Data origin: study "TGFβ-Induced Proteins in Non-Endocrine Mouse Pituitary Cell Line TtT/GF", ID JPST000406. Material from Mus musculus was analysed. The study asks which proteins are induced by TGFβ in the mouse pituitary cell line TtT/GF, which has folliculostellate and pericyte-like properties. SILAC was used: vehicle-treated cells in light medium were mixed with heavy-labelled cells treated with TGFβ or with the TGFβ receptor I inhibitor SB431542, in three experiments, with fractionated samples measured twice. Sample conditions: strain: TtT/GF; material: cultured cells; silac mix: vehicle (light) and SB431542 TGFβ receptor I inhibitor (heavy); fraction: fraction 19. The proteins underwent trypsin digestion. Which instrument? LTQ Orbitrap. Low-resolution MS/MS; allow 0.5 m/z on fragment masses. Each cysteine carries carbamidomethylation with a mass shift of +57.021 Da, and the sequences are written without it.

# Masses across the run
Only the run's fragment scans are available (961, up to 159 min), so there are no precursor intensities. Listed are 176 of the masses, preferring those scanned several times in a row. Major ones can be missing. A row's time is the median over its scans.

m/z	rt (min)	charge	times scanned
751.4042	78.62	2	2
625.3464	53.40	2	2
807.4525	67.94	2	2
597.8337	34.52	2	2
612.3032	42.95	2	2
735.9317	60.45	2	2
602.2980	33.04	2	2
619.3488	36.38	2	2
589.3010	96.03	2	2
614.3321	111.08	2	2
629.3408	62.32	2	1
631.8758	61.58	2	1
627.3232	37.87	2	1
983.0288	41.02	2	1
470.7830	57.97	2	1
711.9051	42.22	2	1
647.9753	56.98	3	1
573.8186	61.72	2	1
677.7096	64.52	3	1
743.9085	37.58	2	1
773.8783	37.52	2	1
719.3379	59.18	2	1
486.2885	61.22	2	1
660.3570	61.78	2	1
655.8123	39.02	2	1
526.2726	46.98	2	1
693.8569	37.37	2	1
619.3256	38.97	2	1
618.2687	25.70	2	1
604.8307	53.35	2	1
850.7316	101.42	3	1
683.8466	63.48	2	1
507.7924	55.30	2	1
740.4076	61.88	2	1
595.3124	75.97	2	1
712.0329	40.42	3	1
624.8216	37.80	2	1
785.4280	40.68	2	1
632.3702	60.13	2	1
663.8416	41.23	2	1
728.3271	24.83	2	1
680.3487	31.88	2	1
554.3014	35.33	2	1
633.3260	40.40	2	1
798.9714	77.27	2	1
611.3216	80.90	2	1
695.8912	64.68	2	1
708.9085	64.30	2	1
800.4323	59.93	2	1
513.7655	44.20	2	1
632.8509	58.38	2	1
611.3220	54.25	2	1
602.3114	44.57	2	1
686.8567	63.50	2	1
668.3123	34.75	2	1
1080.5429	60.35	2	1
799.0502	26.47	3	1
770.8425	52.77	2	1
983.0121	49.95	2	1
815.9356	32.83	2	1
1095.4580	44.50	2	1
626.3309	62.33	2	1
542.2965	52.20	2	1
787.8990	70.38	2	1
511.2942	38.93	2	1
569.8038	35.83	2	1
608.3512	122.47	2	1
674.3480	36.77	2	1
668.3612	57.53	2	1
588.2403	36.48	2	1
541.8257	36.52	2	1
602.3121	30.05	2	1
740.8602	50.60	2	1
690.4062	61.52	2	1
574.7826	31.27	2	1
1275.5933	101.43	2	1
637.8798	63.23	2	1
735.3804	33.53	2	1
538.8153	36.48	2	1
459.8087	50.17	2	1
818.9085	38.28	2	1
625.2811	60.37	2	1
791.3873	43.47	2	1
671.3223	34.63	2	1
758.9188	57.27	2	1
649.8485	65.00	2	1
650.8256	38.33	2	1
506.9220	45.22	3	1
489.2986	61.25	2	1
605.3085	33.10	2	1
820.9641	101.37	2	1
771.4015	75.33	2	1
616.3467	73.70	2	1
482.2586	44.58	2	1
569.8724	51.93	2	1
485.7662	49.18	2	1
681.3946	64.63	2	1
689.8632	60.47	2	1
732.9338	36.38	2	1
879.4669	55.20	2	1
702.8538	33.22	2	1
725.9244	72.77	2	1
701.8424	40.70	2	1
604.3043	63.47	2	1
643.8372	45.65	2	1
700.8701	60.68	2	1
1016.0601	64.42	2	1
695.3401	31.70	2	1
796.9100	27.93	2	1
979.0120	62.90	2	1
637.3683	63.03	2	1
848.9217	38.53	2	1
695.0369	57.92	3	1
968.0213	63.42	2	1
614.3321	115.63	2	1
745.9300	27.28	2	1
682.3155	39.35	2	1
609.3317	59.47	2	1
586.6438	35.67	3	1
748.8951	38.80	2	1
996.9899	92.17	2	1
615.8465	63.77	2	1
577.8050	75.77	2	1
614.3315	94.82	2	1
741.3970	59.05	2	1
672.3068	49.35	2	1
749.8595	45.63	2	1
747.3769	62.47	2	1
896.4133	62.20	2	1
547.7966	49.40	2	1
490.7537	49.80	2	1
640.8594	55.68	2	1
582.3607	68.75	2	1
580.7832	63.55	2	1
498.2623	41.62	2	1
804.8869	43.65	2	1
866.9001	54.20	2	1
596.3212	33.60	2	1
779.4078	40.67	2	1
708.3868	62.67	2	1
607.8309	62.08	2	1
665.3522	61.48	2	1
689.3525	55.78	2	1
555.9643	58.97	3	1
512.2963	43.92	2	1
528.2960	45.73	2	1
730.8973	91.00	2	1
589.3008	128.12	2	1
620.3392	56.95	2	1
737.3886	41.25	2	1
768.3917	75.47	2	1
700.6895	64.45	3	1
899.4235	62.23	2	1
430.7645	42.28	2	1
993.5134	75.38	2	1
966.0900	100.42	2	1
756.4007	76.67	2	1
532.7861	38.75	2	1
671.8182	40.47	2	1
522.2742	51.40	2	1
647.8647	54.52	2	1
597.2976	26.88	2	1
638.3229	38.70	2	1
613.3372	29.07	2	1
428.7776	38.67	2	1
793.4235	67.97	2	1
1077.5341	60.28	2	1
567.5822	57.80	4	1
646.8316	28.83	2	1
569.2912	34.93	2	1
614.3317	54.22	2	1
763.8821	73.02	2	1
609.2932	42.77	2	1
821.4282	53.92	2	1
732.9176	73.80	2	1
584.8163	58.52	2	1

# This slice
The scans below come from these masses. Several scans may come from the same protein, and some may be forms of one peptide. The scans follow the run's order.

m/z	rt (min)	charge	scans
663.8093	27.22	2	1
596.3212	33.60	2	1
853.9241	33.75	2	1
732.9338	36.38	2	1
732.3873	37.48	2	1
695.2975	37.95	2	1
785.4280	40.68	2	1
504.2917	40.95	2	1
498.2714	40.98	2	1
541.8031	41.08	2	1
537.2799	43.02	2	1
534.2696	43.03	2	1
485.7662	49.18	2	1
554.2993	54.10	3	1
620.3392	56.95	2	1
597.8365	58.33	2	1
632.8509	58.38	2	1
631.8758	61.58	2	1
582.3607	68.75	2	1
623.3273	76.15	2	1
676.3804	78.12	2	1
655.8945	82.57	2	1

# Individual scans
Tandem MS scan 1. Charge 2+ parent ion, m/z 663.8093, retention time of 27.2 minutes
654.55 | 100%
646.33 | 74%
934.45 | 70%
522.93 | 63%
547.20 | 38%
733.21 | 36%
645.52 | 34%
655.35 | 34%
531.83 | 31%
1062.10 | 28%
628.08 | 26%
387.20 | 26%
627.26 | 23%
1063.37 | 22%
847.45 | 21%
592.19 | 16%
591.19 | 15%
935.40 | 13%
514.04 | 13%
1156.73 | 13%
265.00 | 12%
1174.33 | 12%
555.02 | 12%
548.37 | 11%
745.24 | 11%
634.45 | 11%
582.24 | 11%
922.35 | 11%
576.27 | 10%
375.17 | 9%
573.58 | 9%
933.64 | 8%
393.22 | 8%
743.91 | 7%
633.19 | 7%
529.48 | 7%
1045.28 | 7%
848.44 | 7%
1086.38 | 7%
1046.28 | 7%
First choice: YTQSNSVCYAK[Label:13C(6)]
Certainty: 99%
Protein: Bifunctional purine biosynthesis protein ATIC (Atic, Q9CWJ9)
Explained peaks: 387.20: y3, 547.20: y4, 646.33: y5, 733.21: y6, 847.45: y7, 934.45: y8, 531.83: y9^2+, 582.24: y10^2+, 265.00: b2, 393.22: b3, 1174.33: b10, 1045.28: y9-NH3, 522.93: y9-H2O^2+, 375.17: b3-H2O, 576.27: b5-H2O, 922.35: b8-H2O, 1086.38: b9-NH3, 654.55: prec-H2O^2+, 548.37: y4 M+1, 848.44: y7 M+1, 935.40: y8 M+1

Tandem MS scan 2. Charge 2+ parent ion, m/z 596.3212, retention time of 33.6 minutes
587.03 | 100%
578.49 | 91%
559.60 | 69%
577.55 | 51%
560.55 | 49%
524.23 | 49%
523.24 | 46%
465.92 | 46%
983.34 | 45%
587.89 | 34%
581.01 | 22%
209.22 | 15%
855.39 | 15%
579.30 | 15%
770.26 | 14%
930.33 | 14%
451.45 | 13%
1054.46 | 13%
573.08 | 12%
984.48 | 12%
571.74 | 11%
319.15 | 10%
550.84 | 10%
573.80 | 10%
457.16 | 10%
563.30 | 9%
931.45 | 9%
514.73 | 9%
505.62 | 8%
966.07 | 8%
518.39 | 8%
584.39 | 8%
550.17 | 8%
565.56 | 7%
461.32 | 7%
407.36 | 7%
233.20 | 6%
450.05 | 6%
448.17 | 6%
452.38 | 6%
First choice: HAQANGFSVVR[Label:13C(6)]
Certainty: 99%
Protein: Methionine aminopeptidase 1 (Metap1, Q8BP48)
Explained peaks: 465.92: y4, 855.39: y8, 983.34: y9, 1054.46: y10, 209.22: b2, 407.36: b8^2+, 448.17: y4-H2O, 319.15: b3-H2O, 587.03: prec-H2O^2+, 984.48: y9 M+1

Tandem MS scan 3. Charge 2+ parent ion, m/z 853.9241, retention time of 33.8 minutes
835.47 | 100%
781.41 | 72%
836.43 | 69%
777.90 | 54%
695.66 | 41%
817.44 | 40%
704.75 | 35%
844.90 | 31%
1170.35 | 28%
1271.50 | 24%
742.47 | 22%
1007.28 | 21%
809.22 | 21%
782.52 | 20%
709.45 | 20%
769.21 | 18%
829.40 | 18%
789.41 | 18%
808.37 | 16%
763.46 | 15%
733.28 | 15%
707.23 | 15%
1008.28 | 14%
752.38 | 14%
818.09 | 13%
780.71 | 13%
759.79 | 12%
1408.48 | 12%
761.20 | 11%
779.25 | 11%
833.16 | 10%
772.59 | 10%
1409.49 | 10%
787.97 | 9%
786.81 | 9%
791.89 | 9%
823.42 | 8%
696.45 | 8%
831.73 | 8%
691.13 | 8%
First choice: NAIHTYTQAGSHMAAK[Label:13C(6)]
Certainty: 99%
Protein: Catalase (Cat, P24270)
Explained peaks: 707.23: y7, 1007.28: y10, 1170.35: y11, 1271.50: y12, 1408.48: y13, 704.75: y13^2+, 761.20: y14^2+ or y8-NH3, 844.90: prec-H2O^2+, 1008.28: y10 M+1, 1409.49: y13 M+1

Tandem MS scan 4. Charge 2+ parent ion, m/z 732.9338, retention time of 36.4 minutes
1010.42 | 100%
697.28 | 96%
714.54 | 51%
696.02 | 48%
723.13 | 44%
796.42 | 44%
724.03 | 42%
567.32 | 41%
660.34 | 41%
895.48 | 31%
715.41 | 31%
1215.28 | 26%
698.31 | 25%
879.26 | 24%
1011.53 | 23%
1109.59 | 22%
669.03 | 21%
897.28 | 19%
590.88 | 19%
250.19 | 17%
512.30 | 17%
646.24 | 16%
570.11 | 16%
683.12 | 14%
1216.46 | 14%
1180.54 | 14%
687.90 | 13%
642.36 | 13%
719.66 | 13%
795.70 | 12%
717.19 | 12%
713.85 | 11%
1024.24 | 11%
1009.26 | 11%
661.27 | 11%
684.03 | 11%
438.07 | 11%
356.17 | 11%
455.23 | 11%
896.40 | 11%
First choice: VGQAVDVVGQAGK[Label:13C(6)]PK[Label:13C(6)]
Certainty: 99%
Protein: 26S proteasome non-ATPase regulatory subunit 2 (Psmd2, Q8VDM4)
Explained peaks: 250.19: y2, 512.30: y5, 697.28: y7, 796.42: y8, 895.48: y9, 1010.42: y10, 1109.59: y11, 1180.54: y12, 590.88: y12^2+, 356.17: b4, 455.23: b5, 570.11: b6, 669.03: b7, 1024.24: b11, 438.07: b5-NH3, 698.31: y7 M+1, 896.40: y9 M+1, 1011.53: y10 M+1

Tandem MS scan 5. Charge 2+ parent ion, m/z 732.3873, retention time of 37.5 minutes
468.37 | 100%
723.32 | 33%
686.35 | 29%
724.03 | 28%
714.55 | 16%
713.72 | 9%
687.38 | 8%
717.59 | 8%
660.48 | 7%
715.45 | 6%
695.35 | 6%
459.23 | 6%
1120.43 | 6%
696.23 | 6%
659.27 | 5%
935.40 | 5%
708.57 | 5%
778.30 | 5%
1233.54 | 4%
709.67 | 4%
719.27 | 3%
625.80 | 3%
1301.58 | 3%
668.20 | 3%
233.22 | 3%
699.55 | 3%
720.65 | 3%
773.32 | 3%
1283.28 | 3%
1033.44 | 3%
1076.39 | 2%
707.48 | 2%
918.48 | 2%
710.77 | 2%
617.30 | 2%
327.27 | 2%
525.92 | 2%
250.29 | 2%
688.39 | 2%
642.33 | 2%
First choice: NVLSDSR[Label:13C(6)]PASYSR[Label:13C(6)]
Certainty: 99%
Protein: Coronin-1B (Coro1b, Q9WUM3)
Explained peaks: 686.35: y6, 935.40: y8, 468.37: y8^2+, 525.92: y9^2+, 625.80: y11^2+, 327.27: b3, 778.30: b7, 668.20: y6-H2O, 1120.43: y10-NH3, 1233.54: y11-NH3, 723.32: prec-H2O^2+, 687.38: y6 M+1

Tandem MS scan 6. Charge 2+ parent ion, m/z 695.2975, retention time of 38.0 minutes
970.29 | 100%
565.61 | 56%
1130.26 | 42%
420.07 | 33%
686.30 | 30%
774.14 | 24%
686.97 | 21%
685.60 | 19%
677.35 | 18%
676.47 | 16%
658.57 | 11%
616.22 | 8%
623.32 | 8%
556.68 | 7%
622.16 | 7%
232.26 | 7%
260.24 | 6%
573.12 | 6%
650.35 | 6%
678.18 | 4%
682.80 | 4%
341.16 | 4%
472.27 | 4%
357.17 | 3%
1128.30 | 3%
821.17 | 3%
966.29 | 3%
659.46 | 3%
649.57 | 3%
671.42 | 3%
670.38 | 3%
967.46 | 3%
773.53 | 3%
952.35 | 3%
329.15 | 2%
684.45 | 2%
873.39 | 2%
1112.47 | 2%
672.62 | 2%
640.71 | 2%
First choice: CVCPVSNTMCR[Label:13C(6)]
Certainty: 99%
Protein: EGF-containing fibulin-like extracellular matrix protein 1 (Efemp1, Q8BPB5)
Explained peaks: 341.16: y2, 472.27: y3, 573.12: y4, 774.14: y6, 873.39: y7, 970.29: y8, 1130.26: y9, 565.61: y9^2+, 420.07: b3, 616.22: b5, 952.35: y8-H2O, 1112.47: y9-H2O, 686.30: prec-H2O^2+

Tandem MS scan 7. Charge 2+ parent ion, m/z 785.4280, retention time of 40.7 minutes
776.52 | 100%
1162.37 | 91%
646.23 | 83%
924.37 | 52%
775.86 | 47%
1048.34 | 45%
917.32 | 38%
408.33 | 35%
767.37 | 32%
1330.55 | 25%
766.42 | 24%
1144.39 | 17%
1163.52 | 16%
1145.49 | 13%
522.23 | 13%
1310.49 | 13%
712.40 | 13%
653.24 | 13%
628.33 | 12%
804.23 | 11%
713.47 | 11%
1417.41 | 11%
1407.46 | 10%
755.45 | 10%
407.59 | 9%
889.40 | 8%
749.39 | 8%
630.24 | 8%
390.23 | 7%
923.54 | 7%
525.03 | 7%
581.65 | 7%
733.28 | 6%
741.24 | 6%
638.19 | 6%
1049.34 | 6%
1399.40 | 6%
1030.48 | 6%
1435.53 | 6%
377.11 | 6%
First choice: R[Label:13C(6)]PISADSAIMNPASK[Label:13C(6)]
Certainty: 99%
Protein: Clathrin heavy chain 1 (Cltc, Q68FD5)
Explained peaks: 408.33: y4, 522.23: y5, 653.24: y6, 766.42: y7, 924.37: y9, 1310.49: y13, 1407.46: y14, 646.23: b6, 733.28: b7, 804.23: b8, 917.32: b9, 1048.34: b10, 1162.37: b11, 581.65: b11^2+, 630.24: b12^2+, 1330.55: b13, 1417.41: b14, 390.23: y4-H2O, 749.39: y7-NH3, 628.33: b6-H2O, 1030.48: b10-H2O, 1144.39: b11-H2O, 1399.40: b14-H2O, 889.40: a9, 776.52: prec-H2O^2+, 1049.34: b10 M+1, 1163.52: b11 M+1

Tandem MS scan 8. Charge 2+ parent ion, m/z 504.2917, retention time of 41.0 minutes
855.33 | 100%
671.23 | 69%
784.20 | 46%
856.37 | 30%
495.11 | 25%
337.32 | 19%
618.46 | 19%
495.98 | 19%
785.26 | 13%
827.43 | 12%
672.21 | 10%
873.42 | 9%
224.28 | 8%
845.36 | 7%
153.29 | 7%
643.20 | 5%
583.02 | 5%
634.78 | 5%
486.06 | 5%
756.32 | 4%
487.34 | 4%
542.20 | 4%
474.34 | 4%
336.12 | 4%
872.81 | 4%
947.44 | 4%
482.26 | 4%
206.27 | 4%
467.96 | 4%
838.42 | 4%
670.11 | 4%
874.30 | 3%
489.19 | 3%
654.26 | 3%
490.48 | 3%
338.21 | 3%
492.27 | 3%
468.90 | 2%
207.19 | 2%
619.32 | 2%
First choice: R[Label:13C(6)]FTMELAK[Label:13C(6)]
Certainty: 99%
Protein: Glutamate dehydrogenase 1, mitochondrial (Glud1, P26443)
Explained peaks: 224.28: y2, 337.32: y3, 845.36: y7, 542.20: b4, 671.23: b5, 784.20: b6, 855.33: b7, 654.26: b5-NH3, 838.42: b7-NH3, 756.32: a6, 827.43: y7-H2O or a7, 495.11: prec-H2O^2+, 672.21: b5 M+1, 785.26: b6 M+1, 856.37: b7 M+1

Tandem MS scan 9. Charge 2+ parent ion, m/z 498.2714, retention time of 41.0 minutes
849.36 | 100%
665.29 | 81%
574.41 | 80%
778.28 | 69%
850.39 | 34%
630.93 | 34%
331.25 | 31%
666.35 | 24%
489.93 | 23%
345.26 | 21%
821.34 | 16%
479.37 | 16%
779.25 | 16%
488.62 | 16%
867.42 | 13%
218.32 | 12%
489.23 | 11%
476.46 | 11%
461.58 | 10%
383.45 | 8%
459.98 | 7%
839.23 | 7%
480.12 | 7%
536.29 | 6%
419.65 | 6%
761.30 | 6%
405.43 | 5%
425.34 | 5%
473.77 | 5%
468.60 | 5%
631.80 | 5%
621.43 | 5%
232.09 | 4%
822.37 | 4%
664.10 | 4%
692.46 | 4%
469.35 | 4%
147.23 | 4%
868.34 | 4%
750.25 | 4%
First choice: RFTMELAK
Certainty: 99%
Protein: Glutamate dehydrogenase 1, mitochondrial (Glud1, P26443)
Explained peaks: 147.23: y1, 218.32: y2, 331.25: y3, 692.46: y6, 839.23: y7, 405.43: b3, 536.29: b4, 665.29: b5, 778.28: b6, 849.36: b7, 761.30: b6-NH3, 821.34: y7-H2O or a7, 489.23: prec-H2O^2+, 666.35: b5 M+1, 779.25: b6 M+1, 850.39: b7 M+1

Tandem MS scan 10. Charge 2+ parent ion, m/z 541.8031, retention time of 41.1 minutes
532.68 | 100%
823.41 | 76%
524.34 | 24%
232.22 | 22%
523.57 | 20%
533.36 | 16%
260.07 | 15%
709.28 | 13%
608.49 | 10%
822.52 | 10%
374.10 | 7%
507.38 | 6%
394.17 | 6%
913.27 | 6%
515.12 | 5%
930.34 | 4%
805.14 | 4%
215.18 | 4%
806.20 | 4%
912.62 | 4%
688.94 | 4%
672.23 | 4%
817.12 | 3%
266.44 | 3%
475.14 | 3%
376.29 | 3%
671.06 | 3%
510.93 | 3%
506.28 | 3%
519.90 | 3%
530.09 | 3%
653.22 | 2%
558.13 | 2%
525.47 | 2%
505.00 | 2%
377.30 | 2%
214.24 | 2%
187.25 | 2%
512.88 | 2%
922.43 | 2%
First choice: CVNTTLQIK[Label:13C(6)]
Certainty: 99%
Protein: Adenylyl cyclase-associated protein 1 (Cap1, P40124)
Explained peaks: 394.17: y3, 507.38: y4, 608.49: y5, 709.28: y6, 823.41: y7, 260.07: b2, 374.10: b3, 475.14: b4, 930.34: b8, 376.29: y3-H2O, 558.13: b5-H2O, 672.23: b6-NH3, 913.27: b8-NH3, 232.22: a2, 532.68: prec-H2O^2+

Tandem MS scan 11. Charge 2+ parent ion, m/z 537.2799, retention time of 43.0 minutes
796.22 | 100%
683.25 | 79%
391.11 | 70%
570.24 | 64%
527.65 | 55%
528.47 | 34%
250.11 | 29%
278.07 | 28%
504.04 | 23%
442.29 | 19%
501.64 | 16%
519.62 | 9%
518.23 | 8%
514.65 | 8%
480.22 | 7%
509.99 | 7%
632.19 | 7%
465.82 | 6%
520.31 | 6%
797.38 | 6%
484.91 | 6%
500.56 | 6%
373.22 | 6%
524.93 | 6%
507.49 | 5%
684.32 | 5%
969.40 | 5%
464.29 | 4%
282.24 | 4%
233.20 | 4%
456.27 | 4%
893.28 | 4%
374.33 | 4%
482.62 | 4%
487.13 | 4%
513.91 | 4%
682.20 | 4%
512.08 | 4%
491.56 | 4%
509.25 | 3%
First choice: NYLLQCTR[Label:13C(6)]
Certainty: 99%
Protein: Vacuolar protein sorting-associated protein 35 (Vps35, Q9EQH3)
Explained peaks: 282.24: y2, 442.29: y3, 570.24: y4, 683.25: y5, 796.22: y6, 480.22: y7^2+, 278.07: b2, 391.11: b3, 504.04: b4, 632.19: b5, 893.28: b7, 373.22: b3-H2O, 487.13: b4-NH3, 250.11: a2, 684.32: y5 M+1, 797.38: y6 M+1

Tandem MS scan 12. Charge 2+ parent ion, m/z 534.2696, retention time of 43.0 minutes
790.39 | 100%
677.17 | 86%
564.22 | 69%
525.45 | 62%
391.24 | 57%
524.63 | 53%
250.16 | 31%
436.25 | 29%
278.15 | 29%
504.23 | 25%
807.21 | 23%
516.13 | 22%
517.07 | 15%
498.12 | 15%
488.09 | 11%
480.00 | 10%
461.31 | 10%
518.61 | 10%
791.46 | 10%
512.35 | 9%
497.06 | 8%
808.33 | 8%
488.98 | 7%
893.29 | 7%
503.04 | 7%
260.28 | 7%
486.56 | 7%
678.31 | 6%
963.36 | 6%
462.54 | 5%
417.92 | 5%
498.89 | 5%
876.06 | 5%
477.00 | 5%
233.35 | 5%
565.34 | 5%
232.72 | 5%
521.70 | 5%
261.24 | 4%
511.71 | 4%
Against scan 11, the neutral mass is about 6.02 Da lighter. The peaks in common include that scan's b2, b3, b4 and b7. Moved by the same mass: that scan's y3 to 436.25, y4 to 564.22, y5 to 677.17, y6 to 790.39.
First choice: NYLLQCTR
Certainty: 99%
Protein: Vacuolar protein sorting-associated protein 35 (Vps35, Q9EQH3)
Explained peaks: 436.25: y3, 564.22: y4, 677.17: y5, 790.39: y6, 278.15: b2, 391.24: b3, 504.23: b4, 893.29: b7, 250.16: a2, 525.45: prec-H2O^2+, 565.34: y4 M+1, 678.31: y5 M+1, 791.46: y6 M+1

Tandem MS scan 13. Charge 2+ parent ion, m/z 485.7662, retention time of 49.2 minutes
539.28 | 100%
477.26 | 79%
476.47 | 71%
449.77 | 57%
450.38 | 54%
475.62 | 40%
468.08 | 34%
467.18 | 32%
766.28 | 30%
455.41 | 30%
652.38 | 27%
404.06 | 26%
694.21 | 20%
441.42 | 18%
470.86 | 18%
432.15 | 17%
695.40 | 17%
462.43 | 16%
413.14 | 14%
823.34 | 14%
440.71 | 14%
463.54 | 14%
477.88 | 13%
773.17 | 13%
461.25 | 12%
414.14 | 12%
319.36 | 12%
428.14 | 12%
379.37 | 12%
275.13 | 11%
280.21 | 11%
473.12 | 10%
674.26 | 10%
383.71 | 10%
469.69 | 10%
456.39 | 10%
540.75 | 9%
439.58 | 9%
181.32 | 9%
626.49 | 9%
First choice: FGNICVVR[Label:13C(6)]
Certainty: 99%
Protein: Splicing factor 3B subunit 3 (Sf3b3, Q921M3)
Explained peaks: 280.21: y2, 539.28: y4, 652.38: y5, 766.28: y6, 383.71: y6^2+, 823.34: y7, 432.15: b4, 674.26: b6-NH3, 476.47: prec-H2O^2+

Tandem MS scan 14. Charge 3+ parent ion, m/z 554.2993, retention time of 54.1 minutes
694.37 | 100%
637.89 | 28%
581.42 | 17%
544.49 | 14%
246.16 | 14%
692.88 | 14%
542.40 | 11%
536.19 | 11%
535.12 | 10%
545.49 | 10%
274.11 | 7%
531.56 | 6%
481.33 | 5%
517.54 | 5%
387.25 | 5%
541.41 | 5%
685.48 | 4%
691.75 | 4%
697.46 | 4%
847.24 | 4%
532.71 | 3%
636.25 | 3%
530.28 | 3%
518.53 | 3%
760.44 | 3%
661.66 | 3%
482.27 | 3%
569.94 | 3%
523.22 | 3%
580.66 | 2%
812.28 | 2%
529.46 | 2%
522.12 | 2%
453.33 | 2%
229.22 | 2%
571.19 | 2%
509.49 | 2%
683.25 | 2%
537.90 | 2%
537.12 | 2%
First choice: CILLSNLSNTSHAPK[Label:13C(6)]
Certainty: 99%
Protein: Fatty acid synthase (Fasn, P19096)
Explained peaks: 760.44: y7, 581.42: y11^2+, 637.89: y12^2+, 694.37: y13^2+, 274.11: b2, 387.25: b3, 246.16: a2

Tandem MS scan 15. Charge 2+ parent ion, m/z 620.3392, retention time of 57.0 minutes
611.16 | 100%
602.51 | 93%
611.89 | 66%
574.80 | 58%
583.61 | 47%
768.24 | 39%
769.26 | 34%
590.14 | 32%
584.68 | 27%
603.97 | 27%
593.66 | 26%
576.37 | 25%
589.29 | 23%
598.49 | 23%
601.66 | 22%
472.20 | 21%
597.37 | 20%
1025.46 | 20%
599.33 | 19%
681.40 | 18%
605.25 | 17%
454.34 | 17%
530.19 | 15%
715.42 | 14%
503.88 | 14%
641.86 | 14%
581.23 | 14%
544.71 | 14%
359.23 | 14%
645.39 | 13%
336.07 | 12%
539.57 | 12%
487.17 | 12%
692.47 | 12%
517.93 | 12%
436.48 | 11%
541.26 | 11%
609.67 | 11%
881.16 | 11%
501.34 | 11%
First choice: LTGSLSGWTSPK[Label:13C(6)]
Certainty: 75%
Protein: Aconitate hydratase, mitochondrial (Aco2, Q99KI0), if the peptide is right
Explained peaks: 681.40: y6, 768.24: y7, 1025.46: y10, 359.23: b4, 472.20: b5, 454.34: b5-H2O, 541.26: b6-H2O, 611.16: prec-H2O^2+

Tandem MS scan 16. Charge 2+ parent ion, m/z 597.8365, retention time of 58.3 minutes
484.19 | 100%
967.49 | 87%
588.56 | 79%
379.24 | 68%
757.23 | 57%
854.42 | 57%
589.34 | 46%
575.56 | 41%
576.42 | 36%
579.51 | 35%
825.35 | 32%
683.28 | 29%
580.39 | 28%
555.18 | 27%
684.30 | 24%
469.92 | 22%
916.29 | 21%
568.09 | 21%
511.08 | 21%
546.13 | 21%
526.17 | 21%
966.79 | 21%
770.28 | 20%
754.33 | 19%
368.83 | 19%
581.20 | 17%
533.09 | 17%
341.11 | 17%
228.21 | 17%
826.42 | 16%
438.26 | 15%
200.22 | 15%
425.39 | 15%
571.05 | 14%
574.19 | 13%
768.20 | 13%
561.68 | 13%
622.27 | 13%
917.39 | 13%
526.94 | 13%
First choice: NIIGLQMGTNK[Label:13C(6)]
Certainty: 45%
Protein: Calponin-1 (Cnn1, Q08091), if the peptide is right
Explained peaks: 684.30: y6, 854.42: y8, 967.49: y9, 484.19: y9^2+, 228.21: b2, 341.11: b3, 770.28: b7, 622.27: b6-NH3, 200.22: a2, 588.56: prec-H2O^2+

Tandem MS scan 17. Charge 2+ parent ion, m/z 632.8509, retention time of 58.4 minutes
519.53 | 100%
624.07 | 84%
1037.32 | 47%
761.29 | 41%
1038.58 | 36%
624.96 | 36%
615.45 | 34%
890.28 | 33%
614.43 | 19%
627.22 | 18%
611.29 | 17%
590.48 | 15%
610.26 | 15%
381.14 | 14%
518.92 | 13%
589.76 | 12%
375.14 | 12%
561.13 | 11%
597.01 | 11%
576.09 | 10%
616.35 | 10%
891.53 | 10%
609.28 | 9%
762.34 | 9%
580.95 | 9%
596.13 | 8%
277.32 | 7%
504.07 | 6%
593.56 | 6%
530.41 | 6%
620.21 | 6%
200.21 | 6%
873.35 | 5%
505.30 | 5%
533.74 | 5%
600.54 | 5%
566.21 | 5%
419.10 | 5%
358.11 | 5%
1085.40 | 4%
First choice: NIFEK[Label:13C(6)]PFMAR[Label:13C(6)]
Certainty: 99%
Protein: Lactadherin (Mfge8, P21956)
Explained peaks: 627.22: y5, 761.29: y6, 381.14: y6^2+, 890.28: y7, 1037.32: y8, 519.53: y8^2+, 576.09: y9^2+, 375.14: b3, 504.07: b4, 873.35: y7-NH3, 358.11: b3-NH3, 620.21: b5-H2O, 200.21: a2, 610.26: y5-NH3 or a5, 624.07: prec-H2O^2+, 762.34: y6 M+1

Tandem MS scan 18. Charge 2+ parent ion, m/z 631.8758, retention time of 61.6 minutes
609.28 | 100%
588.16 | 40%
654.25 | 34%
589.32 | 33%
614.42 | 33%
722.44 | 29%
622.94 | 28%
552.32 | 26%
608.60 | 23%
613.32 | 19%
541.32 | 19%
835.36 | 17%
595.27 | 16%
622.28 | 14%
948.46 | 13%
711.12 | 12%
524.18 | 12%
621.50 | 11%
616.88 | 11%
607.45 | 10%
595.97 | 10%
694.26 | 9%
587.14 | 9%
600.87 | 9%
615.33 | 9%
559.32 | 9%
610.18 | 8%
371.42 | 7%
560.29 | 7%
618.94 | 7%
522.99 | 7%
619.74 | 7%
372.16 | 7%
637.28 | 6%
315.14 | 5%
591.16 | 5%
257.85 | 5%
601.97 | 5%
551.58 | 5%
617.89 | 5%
First choice: SNILLLGPTGSGK[Label:13C(6)]
Certainty: 99%
Protein: ATP-dependent clpX-like chaperone, mitochondrial (Clpx, Q9JHS4)
Explained peaks: 552.32: y6, 609.28: y7, 722.44: y8, 835.36: y9, 948.46: y10, 588.16: y12^2+, 315.14: b3, 541.32: b5, 654.25: b6, 711.12: b7, 591.16: y7-H2O, 524.18: b5-NH3, 637.28: b6-NH3, 694.26: b7-NH3, 622.94: prec-H2O^2+, 610.18: y7 M+1

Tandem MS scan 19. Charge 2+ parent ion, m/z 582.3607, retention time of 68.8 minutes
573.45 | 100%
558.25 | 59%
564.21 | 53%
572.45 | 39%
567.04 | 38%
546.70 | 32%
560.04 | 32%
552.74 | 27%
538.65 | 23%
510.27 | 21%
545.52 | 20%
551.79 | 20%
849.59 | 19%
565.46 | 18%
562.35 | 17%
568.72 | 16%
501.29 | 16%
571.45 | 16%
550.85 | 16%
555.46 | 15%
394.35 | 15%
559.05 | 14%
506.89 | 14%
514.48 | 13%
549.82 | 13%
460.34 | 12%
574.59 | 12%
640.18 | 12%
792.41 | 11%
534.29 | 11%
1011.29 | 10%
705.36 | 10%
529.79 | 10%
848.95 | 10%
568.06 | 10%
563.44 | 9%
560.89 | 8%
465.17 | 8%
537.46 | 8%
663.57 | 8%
First choice: SNLGSVVLQLK[Label:13C(6)]
Certainty: 99%
Protein: ATP-dependent RNA helicase DHX15 (Dhx15, O35286)
Explained peaks: 394.35: y3, 705.36: y6, 792.41: y7, 849.59: y8, 558.25: b6, 573.45: prec-H2O^2+, 559.05: b6 M+1

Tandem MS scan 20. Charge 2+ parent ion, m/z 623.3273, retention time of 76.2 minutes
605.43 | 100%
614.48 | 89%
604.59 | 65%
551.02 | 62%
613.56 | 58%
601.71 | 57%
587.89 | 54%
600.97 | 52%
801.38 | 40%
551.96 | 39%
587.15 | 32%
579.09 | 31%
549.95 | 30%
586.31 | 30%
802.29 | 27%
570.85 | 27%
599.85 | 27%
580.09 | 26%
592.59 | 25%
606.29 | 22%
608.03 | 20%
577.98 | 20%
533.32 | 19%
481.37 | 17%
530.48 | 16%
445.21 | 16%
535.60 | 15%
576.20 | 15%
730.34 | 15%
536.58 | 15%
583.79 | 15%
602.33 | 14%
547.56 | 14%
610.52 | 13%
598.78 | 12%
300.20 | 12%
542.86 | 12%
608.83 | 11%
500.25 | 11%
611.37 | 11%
First choice: CGNIASIMVFK[Label:13C(6)]
Certainty: 55%
Protein: Serine/threonine-protein phosphatase 6 catalytic subunit (Ppp6c, Q9CQR6), if the peptide is right
Explained peaks: 300.20: y2, 530.48: y4, 730.34: y6, 801.38: y7, 445.21: b4, 586.31: b6-NH3, 614.48: prec-H2O^2+

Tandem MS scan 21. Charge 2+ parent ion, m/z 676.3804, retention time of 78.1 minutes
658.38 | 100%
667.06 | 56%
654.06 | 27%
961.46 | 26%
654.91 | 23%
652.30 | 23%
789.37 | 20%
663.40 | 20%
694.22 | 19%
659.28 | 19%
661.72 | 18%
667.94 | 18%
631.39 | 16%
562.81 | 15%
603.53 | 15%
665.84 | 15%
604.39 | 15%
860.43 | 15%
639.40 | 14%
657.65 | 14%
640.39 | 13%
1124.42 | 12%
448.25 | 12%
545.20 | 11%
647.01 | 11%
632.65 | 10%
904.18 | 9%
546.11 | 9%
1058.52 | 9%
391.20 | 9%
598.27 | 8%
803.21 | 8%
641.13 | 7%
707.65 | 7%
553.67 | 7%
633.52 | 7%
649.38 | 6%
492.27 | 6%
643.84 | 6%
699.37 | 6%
First choice: NLYTAMPLPIGR[Label:13C(6)]
Certainty: 99%
Protein: Protein argonaute-2 (Ago2, Q8CJG0)
Explained peaks: 448.25: y4, 658.38: y6, 789.37: y7, 860.43: y8, 961.46: y9, 1124.42: y10, 562.81: y10^2+, 391.20: b3, 492.27: b4, 694.22: b6, 553.67: y10-H2O^2+, 545.20: b5-H2O, 667.06: prec-H2O^2+, 659.28: y6 M+1

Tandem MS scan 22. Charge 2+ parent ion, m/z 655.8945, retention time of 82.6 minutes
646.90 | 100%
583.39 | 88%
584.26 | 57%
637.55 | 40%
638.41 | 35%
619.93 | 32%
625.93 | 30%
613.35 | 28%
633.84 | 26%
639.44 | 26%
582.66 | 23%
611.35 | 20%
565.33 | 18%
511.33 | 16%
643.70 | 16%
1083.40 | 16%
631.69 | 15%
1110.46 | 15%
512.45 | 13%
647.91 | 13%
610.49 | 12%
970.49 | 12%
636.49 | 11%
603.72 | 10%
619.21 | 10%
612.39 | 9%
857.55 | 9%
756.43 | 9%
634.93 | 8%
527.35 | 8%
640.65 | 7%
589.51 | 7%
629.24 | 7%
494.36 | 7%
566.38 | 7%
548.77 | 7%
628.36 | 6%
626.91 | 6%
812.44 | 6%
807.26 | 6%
First choice: NILLTGATGFLGK[Label:13C(6)]
Certainty: 99%
Protein: Fatty acyl-CoA reductase 1 (Far1, Q922J9)
Explained peaks: 628.36: y6, 756.43: y8, 857.55: y9, 611.35: y6-NH3, 970.49: y10 or b10-H2O, 646.90: prec-H2O^2+

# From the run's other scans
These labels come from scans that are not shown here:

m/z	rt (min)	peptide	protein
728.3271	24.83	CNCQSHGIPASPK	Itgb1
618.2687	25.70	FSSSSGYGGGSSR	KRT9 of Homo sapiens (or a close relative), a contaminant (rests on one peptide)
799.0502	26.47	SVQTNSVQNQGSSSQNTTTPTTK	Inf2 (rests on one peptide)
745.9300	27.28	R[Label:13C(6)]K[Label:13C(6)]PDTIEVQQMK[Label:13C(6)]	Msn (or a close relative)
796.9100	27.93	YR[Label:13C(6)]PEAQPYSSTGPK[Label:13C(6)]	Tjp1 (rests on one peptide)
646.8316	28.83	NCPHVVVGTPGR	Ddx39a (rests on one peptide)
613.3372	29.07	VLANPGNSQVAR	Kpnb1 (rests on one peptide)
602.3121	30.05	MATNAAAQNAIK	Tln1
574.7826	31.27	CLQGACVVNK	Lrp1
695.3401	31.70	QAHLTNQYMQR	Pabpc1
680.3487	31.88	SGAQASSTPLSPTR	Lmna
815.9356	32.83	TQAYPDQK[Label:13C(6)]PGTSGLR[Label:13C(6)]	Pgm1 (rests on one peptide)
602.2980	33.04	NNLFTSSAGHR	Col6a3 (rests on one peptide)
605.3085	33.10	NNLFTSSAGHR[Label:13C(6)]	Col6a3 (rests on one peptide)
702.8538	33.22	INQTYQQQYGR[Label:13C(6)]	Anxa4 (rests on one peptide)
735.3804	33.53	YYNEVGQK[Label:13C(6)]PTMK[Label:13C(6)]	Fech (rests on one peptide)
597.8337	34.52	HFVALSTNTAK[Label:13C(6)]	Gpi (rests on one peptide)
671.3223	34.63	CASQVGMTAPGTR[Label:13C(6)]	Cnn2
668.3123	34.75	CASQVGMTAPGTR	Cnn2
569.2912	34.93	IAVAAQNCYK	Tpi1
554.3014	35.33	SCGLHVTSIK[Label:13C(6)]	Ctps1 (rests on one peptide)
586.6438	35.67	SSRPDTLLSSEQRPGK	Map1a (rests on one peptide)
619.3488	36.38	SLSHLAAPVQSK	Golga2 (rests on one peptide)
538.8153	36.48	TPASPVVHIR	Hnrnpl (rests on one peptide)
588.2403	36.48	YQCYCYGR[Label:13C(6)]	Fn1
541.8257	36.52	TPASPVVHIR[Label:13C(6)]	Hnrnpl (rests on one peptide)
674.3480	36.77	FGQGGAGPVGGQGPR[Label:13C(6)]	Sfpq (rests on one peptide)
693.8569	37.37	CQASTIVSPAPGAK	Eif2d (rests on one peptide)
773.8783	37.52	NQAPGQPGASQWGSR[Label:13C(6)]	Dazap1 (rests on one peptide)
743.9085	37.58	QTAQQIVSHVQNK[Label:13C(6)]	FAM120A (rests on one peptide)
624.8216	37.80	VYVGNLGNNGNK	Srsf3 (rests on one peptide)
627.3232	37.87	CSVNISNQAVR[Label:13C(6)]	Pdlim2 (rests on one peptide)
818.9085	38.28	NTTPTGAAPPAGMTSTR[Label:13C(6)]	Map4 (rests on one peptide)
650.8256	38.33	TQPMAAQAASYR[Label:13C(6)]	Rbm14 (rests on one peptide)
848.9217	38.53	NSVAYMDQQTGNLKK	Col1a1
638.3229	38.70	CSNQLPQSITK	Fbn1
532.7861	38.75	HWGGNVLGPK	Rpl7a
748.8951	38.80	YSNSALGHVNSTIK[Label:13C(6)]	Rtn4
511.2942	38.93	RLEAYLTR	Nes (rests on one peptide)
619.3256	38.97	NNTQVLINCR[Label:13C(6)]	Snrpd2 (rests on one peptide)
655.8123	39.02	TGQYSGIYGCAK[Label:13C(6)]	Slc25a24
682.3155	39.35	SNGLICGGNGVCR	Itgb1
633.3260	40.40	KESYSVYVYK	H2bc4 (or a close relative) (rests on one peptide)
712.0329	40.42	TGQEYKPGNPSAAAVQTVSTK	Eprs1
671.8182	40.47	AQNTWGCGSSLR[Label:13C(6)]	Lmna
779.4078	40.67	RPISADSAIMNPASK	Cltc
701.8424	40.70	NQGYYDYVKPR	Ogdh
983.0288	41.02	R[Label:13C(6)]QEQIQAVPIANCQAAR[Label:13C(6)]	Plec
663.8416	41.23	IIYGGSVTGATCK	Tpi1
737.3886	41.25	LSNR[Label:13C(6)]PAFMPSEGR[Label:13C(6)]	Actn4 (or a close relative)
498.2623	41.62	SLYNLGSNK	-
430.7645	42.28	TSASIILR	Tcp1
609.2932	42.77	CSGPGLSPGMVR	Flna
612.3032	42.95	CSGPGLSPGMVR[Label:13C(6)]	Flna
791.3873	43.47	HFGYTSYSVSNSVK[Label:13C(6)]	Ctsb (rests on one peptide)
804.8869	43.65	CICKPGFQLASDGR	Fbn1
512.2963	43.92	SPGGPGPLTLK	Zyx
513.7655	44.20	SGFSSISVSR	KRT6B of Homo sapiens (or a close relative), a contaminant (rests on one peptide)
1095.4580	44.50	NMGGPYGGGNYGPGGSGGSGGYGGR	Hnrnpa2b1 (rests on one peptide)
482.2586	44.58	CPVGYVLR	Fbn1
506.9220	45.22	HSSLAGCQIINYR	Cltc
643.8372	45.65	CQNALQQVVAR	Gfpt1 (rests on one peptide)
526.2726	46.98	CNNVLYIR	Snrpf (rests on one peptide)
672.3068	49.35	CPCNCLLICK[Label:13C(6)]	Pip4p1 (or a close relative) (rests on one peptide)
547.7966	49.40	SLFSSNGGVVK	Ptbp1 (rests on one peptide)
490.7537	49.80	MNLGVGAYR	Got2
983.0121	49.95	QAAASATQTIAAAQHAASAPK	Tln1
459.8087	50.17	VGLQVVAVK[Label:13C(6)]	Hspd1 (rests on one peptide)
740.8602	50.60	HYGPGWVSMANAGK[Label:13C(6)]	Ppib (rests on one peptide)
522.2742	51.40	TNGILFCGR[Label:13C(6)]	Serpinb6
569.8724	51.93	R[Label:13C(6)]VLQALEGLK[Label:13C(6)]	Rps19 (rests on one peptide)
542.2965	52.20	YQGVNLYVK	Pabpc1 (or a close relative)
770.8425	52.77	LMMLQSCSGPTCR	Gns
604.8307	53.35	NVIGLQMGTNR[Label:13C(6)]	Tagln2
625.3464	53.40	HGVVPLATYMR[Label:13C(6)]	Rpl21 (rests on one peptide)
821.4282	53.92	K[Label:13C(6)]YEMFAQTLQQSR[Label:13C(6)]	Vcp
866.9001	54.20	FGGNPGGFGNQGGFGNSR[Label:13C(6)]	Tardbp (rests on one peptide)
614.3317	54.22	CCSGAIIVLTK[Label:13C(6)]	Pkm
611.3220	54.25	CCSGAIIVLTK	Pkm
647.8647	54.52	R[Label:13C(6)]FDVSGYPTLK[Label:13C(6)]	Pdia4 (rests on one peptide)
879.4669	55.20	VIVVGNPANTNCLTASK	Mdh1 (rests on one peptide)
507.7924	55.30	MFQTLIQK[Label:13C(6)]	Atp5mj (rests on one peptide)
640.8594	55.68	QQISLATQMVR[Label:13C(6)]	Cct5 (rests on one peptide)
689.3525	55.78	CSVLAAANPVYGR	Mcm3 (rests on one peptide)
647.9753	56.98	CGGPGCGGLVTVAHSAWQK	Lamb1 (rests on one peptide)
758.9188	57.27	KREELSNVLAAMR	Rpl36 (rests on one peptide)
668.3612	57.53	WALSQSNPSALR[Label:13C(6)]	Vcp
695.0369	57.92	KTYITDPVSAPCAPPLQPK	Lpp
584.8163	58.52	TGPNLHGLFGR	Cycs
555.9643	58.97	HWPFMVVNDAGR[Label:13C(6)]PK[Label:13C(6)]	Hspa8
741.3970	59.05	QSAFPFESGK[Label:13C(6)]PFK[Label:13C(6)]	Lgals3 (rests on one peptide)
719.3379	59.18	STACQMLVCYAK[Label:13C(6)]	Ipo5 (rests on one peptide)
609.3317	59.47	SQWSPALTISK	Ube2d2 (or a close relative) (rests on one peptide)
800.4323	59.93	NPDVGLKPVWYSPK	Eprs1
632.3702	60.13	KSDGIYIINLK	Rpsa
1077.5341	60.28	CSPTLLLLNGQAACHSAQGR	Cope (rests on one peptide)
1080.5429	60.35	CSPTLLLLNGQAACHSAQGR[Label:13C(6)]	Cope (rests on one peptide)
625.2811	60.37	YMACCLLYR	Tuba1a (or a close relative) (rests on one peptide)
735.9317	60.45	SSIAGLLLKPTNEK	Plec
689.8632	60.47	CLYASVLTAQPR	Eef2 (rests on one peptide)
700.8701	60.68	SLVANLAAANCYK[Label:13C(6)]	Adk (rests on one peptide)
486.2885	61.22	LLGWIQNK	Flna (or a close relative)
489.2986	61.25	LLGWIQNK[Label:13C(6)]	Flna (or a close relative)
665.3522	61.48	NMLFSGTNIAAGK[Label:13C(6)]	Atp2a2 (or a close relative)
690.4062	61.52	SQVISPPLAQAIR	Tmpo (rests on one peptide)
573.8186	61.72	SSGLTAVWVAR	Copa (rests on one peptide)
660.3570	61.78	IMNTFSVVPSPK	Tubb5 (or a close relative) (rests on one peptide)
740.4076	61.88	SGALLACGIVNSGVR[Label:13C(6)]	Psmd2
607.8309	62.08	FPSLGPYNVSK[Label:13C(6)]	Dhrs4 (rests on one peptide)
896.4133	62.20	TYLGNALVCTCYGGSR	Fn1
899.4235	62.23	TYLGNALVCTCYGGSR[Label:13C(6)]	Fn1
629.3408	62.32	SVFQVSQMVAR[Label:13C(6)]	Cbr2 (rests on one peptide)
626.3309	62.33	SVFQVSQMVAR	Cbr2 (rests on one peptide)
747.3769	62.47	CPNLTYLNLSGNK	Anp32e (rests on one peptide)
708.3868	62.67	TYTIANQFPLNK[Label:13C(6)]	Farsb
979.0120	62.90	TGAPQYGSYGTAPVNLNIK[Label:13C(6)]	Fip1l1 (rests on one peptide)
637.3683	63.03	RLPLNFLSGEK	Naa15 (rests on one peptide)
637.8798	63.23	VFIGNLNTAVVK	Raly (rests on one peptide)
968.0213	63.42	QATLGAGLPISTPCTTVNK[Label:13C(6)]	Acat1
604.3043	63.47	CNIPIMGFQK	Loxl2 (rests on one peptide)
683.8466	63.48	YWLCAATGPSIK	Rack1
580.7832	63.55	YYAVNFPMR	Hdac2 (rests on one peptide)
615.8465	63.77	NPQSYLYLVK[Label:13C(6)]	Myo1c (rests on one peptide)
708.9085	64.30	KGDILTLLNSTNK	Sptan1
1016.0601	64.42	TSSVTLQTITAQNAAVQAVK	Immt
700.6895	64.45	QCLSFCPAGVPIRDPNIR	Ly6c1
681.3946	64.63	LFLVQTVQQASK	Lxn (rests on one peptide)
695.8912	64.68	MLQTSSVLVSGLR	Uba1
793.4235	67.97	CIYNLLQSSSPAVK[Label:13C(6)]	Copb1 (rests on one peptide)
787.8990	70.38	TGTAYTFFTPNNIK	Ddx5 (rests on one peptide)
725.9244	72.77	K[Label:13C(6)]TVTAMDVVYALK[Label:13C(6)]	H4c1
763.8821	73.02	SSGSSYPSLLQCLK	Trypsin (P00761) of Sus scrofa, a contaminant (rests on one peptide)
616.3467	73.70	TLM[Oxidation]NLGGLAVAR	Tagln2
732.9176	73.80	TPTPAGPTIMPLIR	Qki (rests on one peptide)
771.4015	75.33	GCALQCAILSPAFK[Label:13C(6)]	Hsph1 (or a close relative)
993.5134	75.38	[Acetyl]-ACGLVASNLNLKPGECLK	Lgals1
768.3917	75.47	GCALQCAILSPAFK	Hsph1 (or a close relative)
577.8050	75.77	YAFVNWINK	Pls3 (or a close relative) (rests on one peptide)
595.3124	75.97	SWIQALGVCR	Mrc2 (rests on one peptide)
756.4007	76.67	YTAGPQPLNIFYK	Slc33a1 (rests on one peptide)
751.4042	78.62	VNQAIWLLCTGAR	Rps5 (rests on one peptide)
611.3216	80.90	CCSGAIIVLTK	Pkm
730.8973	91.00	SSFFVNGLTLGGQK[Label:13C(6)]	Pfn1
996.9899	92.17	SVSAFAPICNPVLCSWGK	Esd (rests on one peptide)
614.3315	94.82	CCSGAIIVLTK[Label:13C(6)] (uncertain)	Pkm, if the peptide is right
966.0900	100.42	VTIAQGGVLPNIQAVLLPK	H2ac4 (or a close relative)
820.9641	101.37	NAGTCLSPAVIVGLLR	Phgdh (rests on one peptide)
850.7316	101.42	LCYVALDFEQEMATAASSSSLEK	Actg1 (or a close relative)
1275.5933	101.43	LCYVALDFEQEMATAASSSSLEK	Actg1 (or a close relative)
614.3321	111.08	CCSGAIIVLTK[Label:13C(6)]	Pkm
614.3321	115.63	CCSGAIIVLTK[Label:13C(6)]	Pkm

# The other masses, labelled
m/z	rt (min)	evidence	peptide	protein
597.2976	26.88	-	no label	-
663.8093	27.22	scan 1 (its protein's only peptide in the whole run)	YTQSNSVCYAK[Label:13C(6)]	Atic (rests on one peptide)
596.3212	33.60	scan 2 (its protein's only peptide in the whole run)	HAQANGFSVVR[Label:13C(6)]	Metap1 (rests on one peptide)
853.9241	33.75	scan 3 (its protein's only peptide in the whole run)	NAIHTYTQAGSHMAAK[Label:13C(6)]	Cat (rests on one peptide)
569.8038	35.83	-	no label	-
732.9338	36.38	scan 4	VGQAVDVVGQAGK[Label:13C(6)]PK[Label:13C(6)]	Psmd2
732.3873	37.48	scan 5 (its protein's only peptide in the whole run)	NVLSDSR[Label:13C(6)]PASYSR[Label:13C(6)]	Coro1b (rests on one peptide)
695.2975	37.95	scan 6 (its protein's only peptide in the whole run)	CVCPVSNTMCR[Label:13C(6)]	Efemp1 (rests on one peptide)
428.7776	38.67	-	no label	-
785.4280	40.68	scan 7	R[Label:13C(6)]PISADSAIMNPASK[Label:13C(6)]	Cltc
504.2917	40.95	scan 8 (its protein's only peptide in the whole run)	R[Label:13C(6)]FTMELAK[Label:13C(6)]	Glud1 (rests on one peptide)
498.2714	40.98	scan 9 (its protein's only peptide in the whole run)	RFTMELAK	Glud1 (rests on one peptide)
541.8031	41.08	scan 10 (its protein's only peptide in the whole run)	CVNTTLQIK[Label:13C(6)]	Cap1 (rests on one peptide)
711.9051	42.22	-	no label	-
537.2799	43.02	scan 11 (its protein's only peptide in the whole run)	NYLLQCTR[Label:13C(6)]	Vps35 (rests on one peptide)
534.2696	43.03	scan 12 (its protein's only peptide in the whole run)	NYLLQCTR	Vps35 (rests on one peptide)
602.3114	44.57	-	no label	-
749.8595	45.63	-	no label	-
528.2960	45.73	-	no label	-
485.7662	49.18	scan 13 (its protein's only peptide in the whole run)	FGNICVVR[Label:13C(6)]	Sf3b3 (rests on one peptide)
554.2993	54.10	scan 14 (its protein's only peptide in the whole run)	CILLSNLSNTSHAPK[Label:13C(6)]	Fasn (rests on one peptide)
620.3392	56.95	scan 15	LTGSLSGWTSPK[Label:13C(6)] (uncertain)	Aco2, if the peptide is right
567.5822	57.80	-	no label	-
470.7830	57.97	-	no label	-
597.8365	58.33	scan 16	NIIGLQMGTNK[Label:13C(6)] (only a guess)	Cnn1, if the peptide is right
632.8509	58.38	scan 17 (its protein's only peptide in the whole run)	NIFEK[Label:13C(6)]PFMAR[Label:13C(6)]	Mfge8 (rests on one peptide)
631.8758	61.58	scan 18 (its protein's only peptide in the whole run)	SNILLLGPTGSGK[Label:13C(6)]	Clpx (rests on one peptide)
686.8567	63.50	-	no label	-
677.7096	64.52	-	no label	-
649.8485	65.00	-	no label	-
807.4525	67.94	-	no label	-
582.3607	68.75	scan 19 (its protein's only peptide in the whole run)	SNLGSVVLQLK[Label:13C(6)]	Dhx15 (rests on one peptide)
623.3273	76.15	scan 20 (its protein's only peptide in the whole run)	CGNIASIMVFK[Label:13C(6)] (uncertain)	Ppp6c, if the peptide is right (rests on one peptide)
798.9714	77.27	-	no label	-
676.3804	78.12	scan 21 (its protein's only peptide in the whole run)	NLYTAMPLPIGR[Label:13C(6)]	Ago2 (rests on one peptide)
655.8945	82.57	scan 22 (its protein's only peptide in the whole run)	NILLTGATGFLGK[Label:13C(6)]	Far1 (rests on one peptide)
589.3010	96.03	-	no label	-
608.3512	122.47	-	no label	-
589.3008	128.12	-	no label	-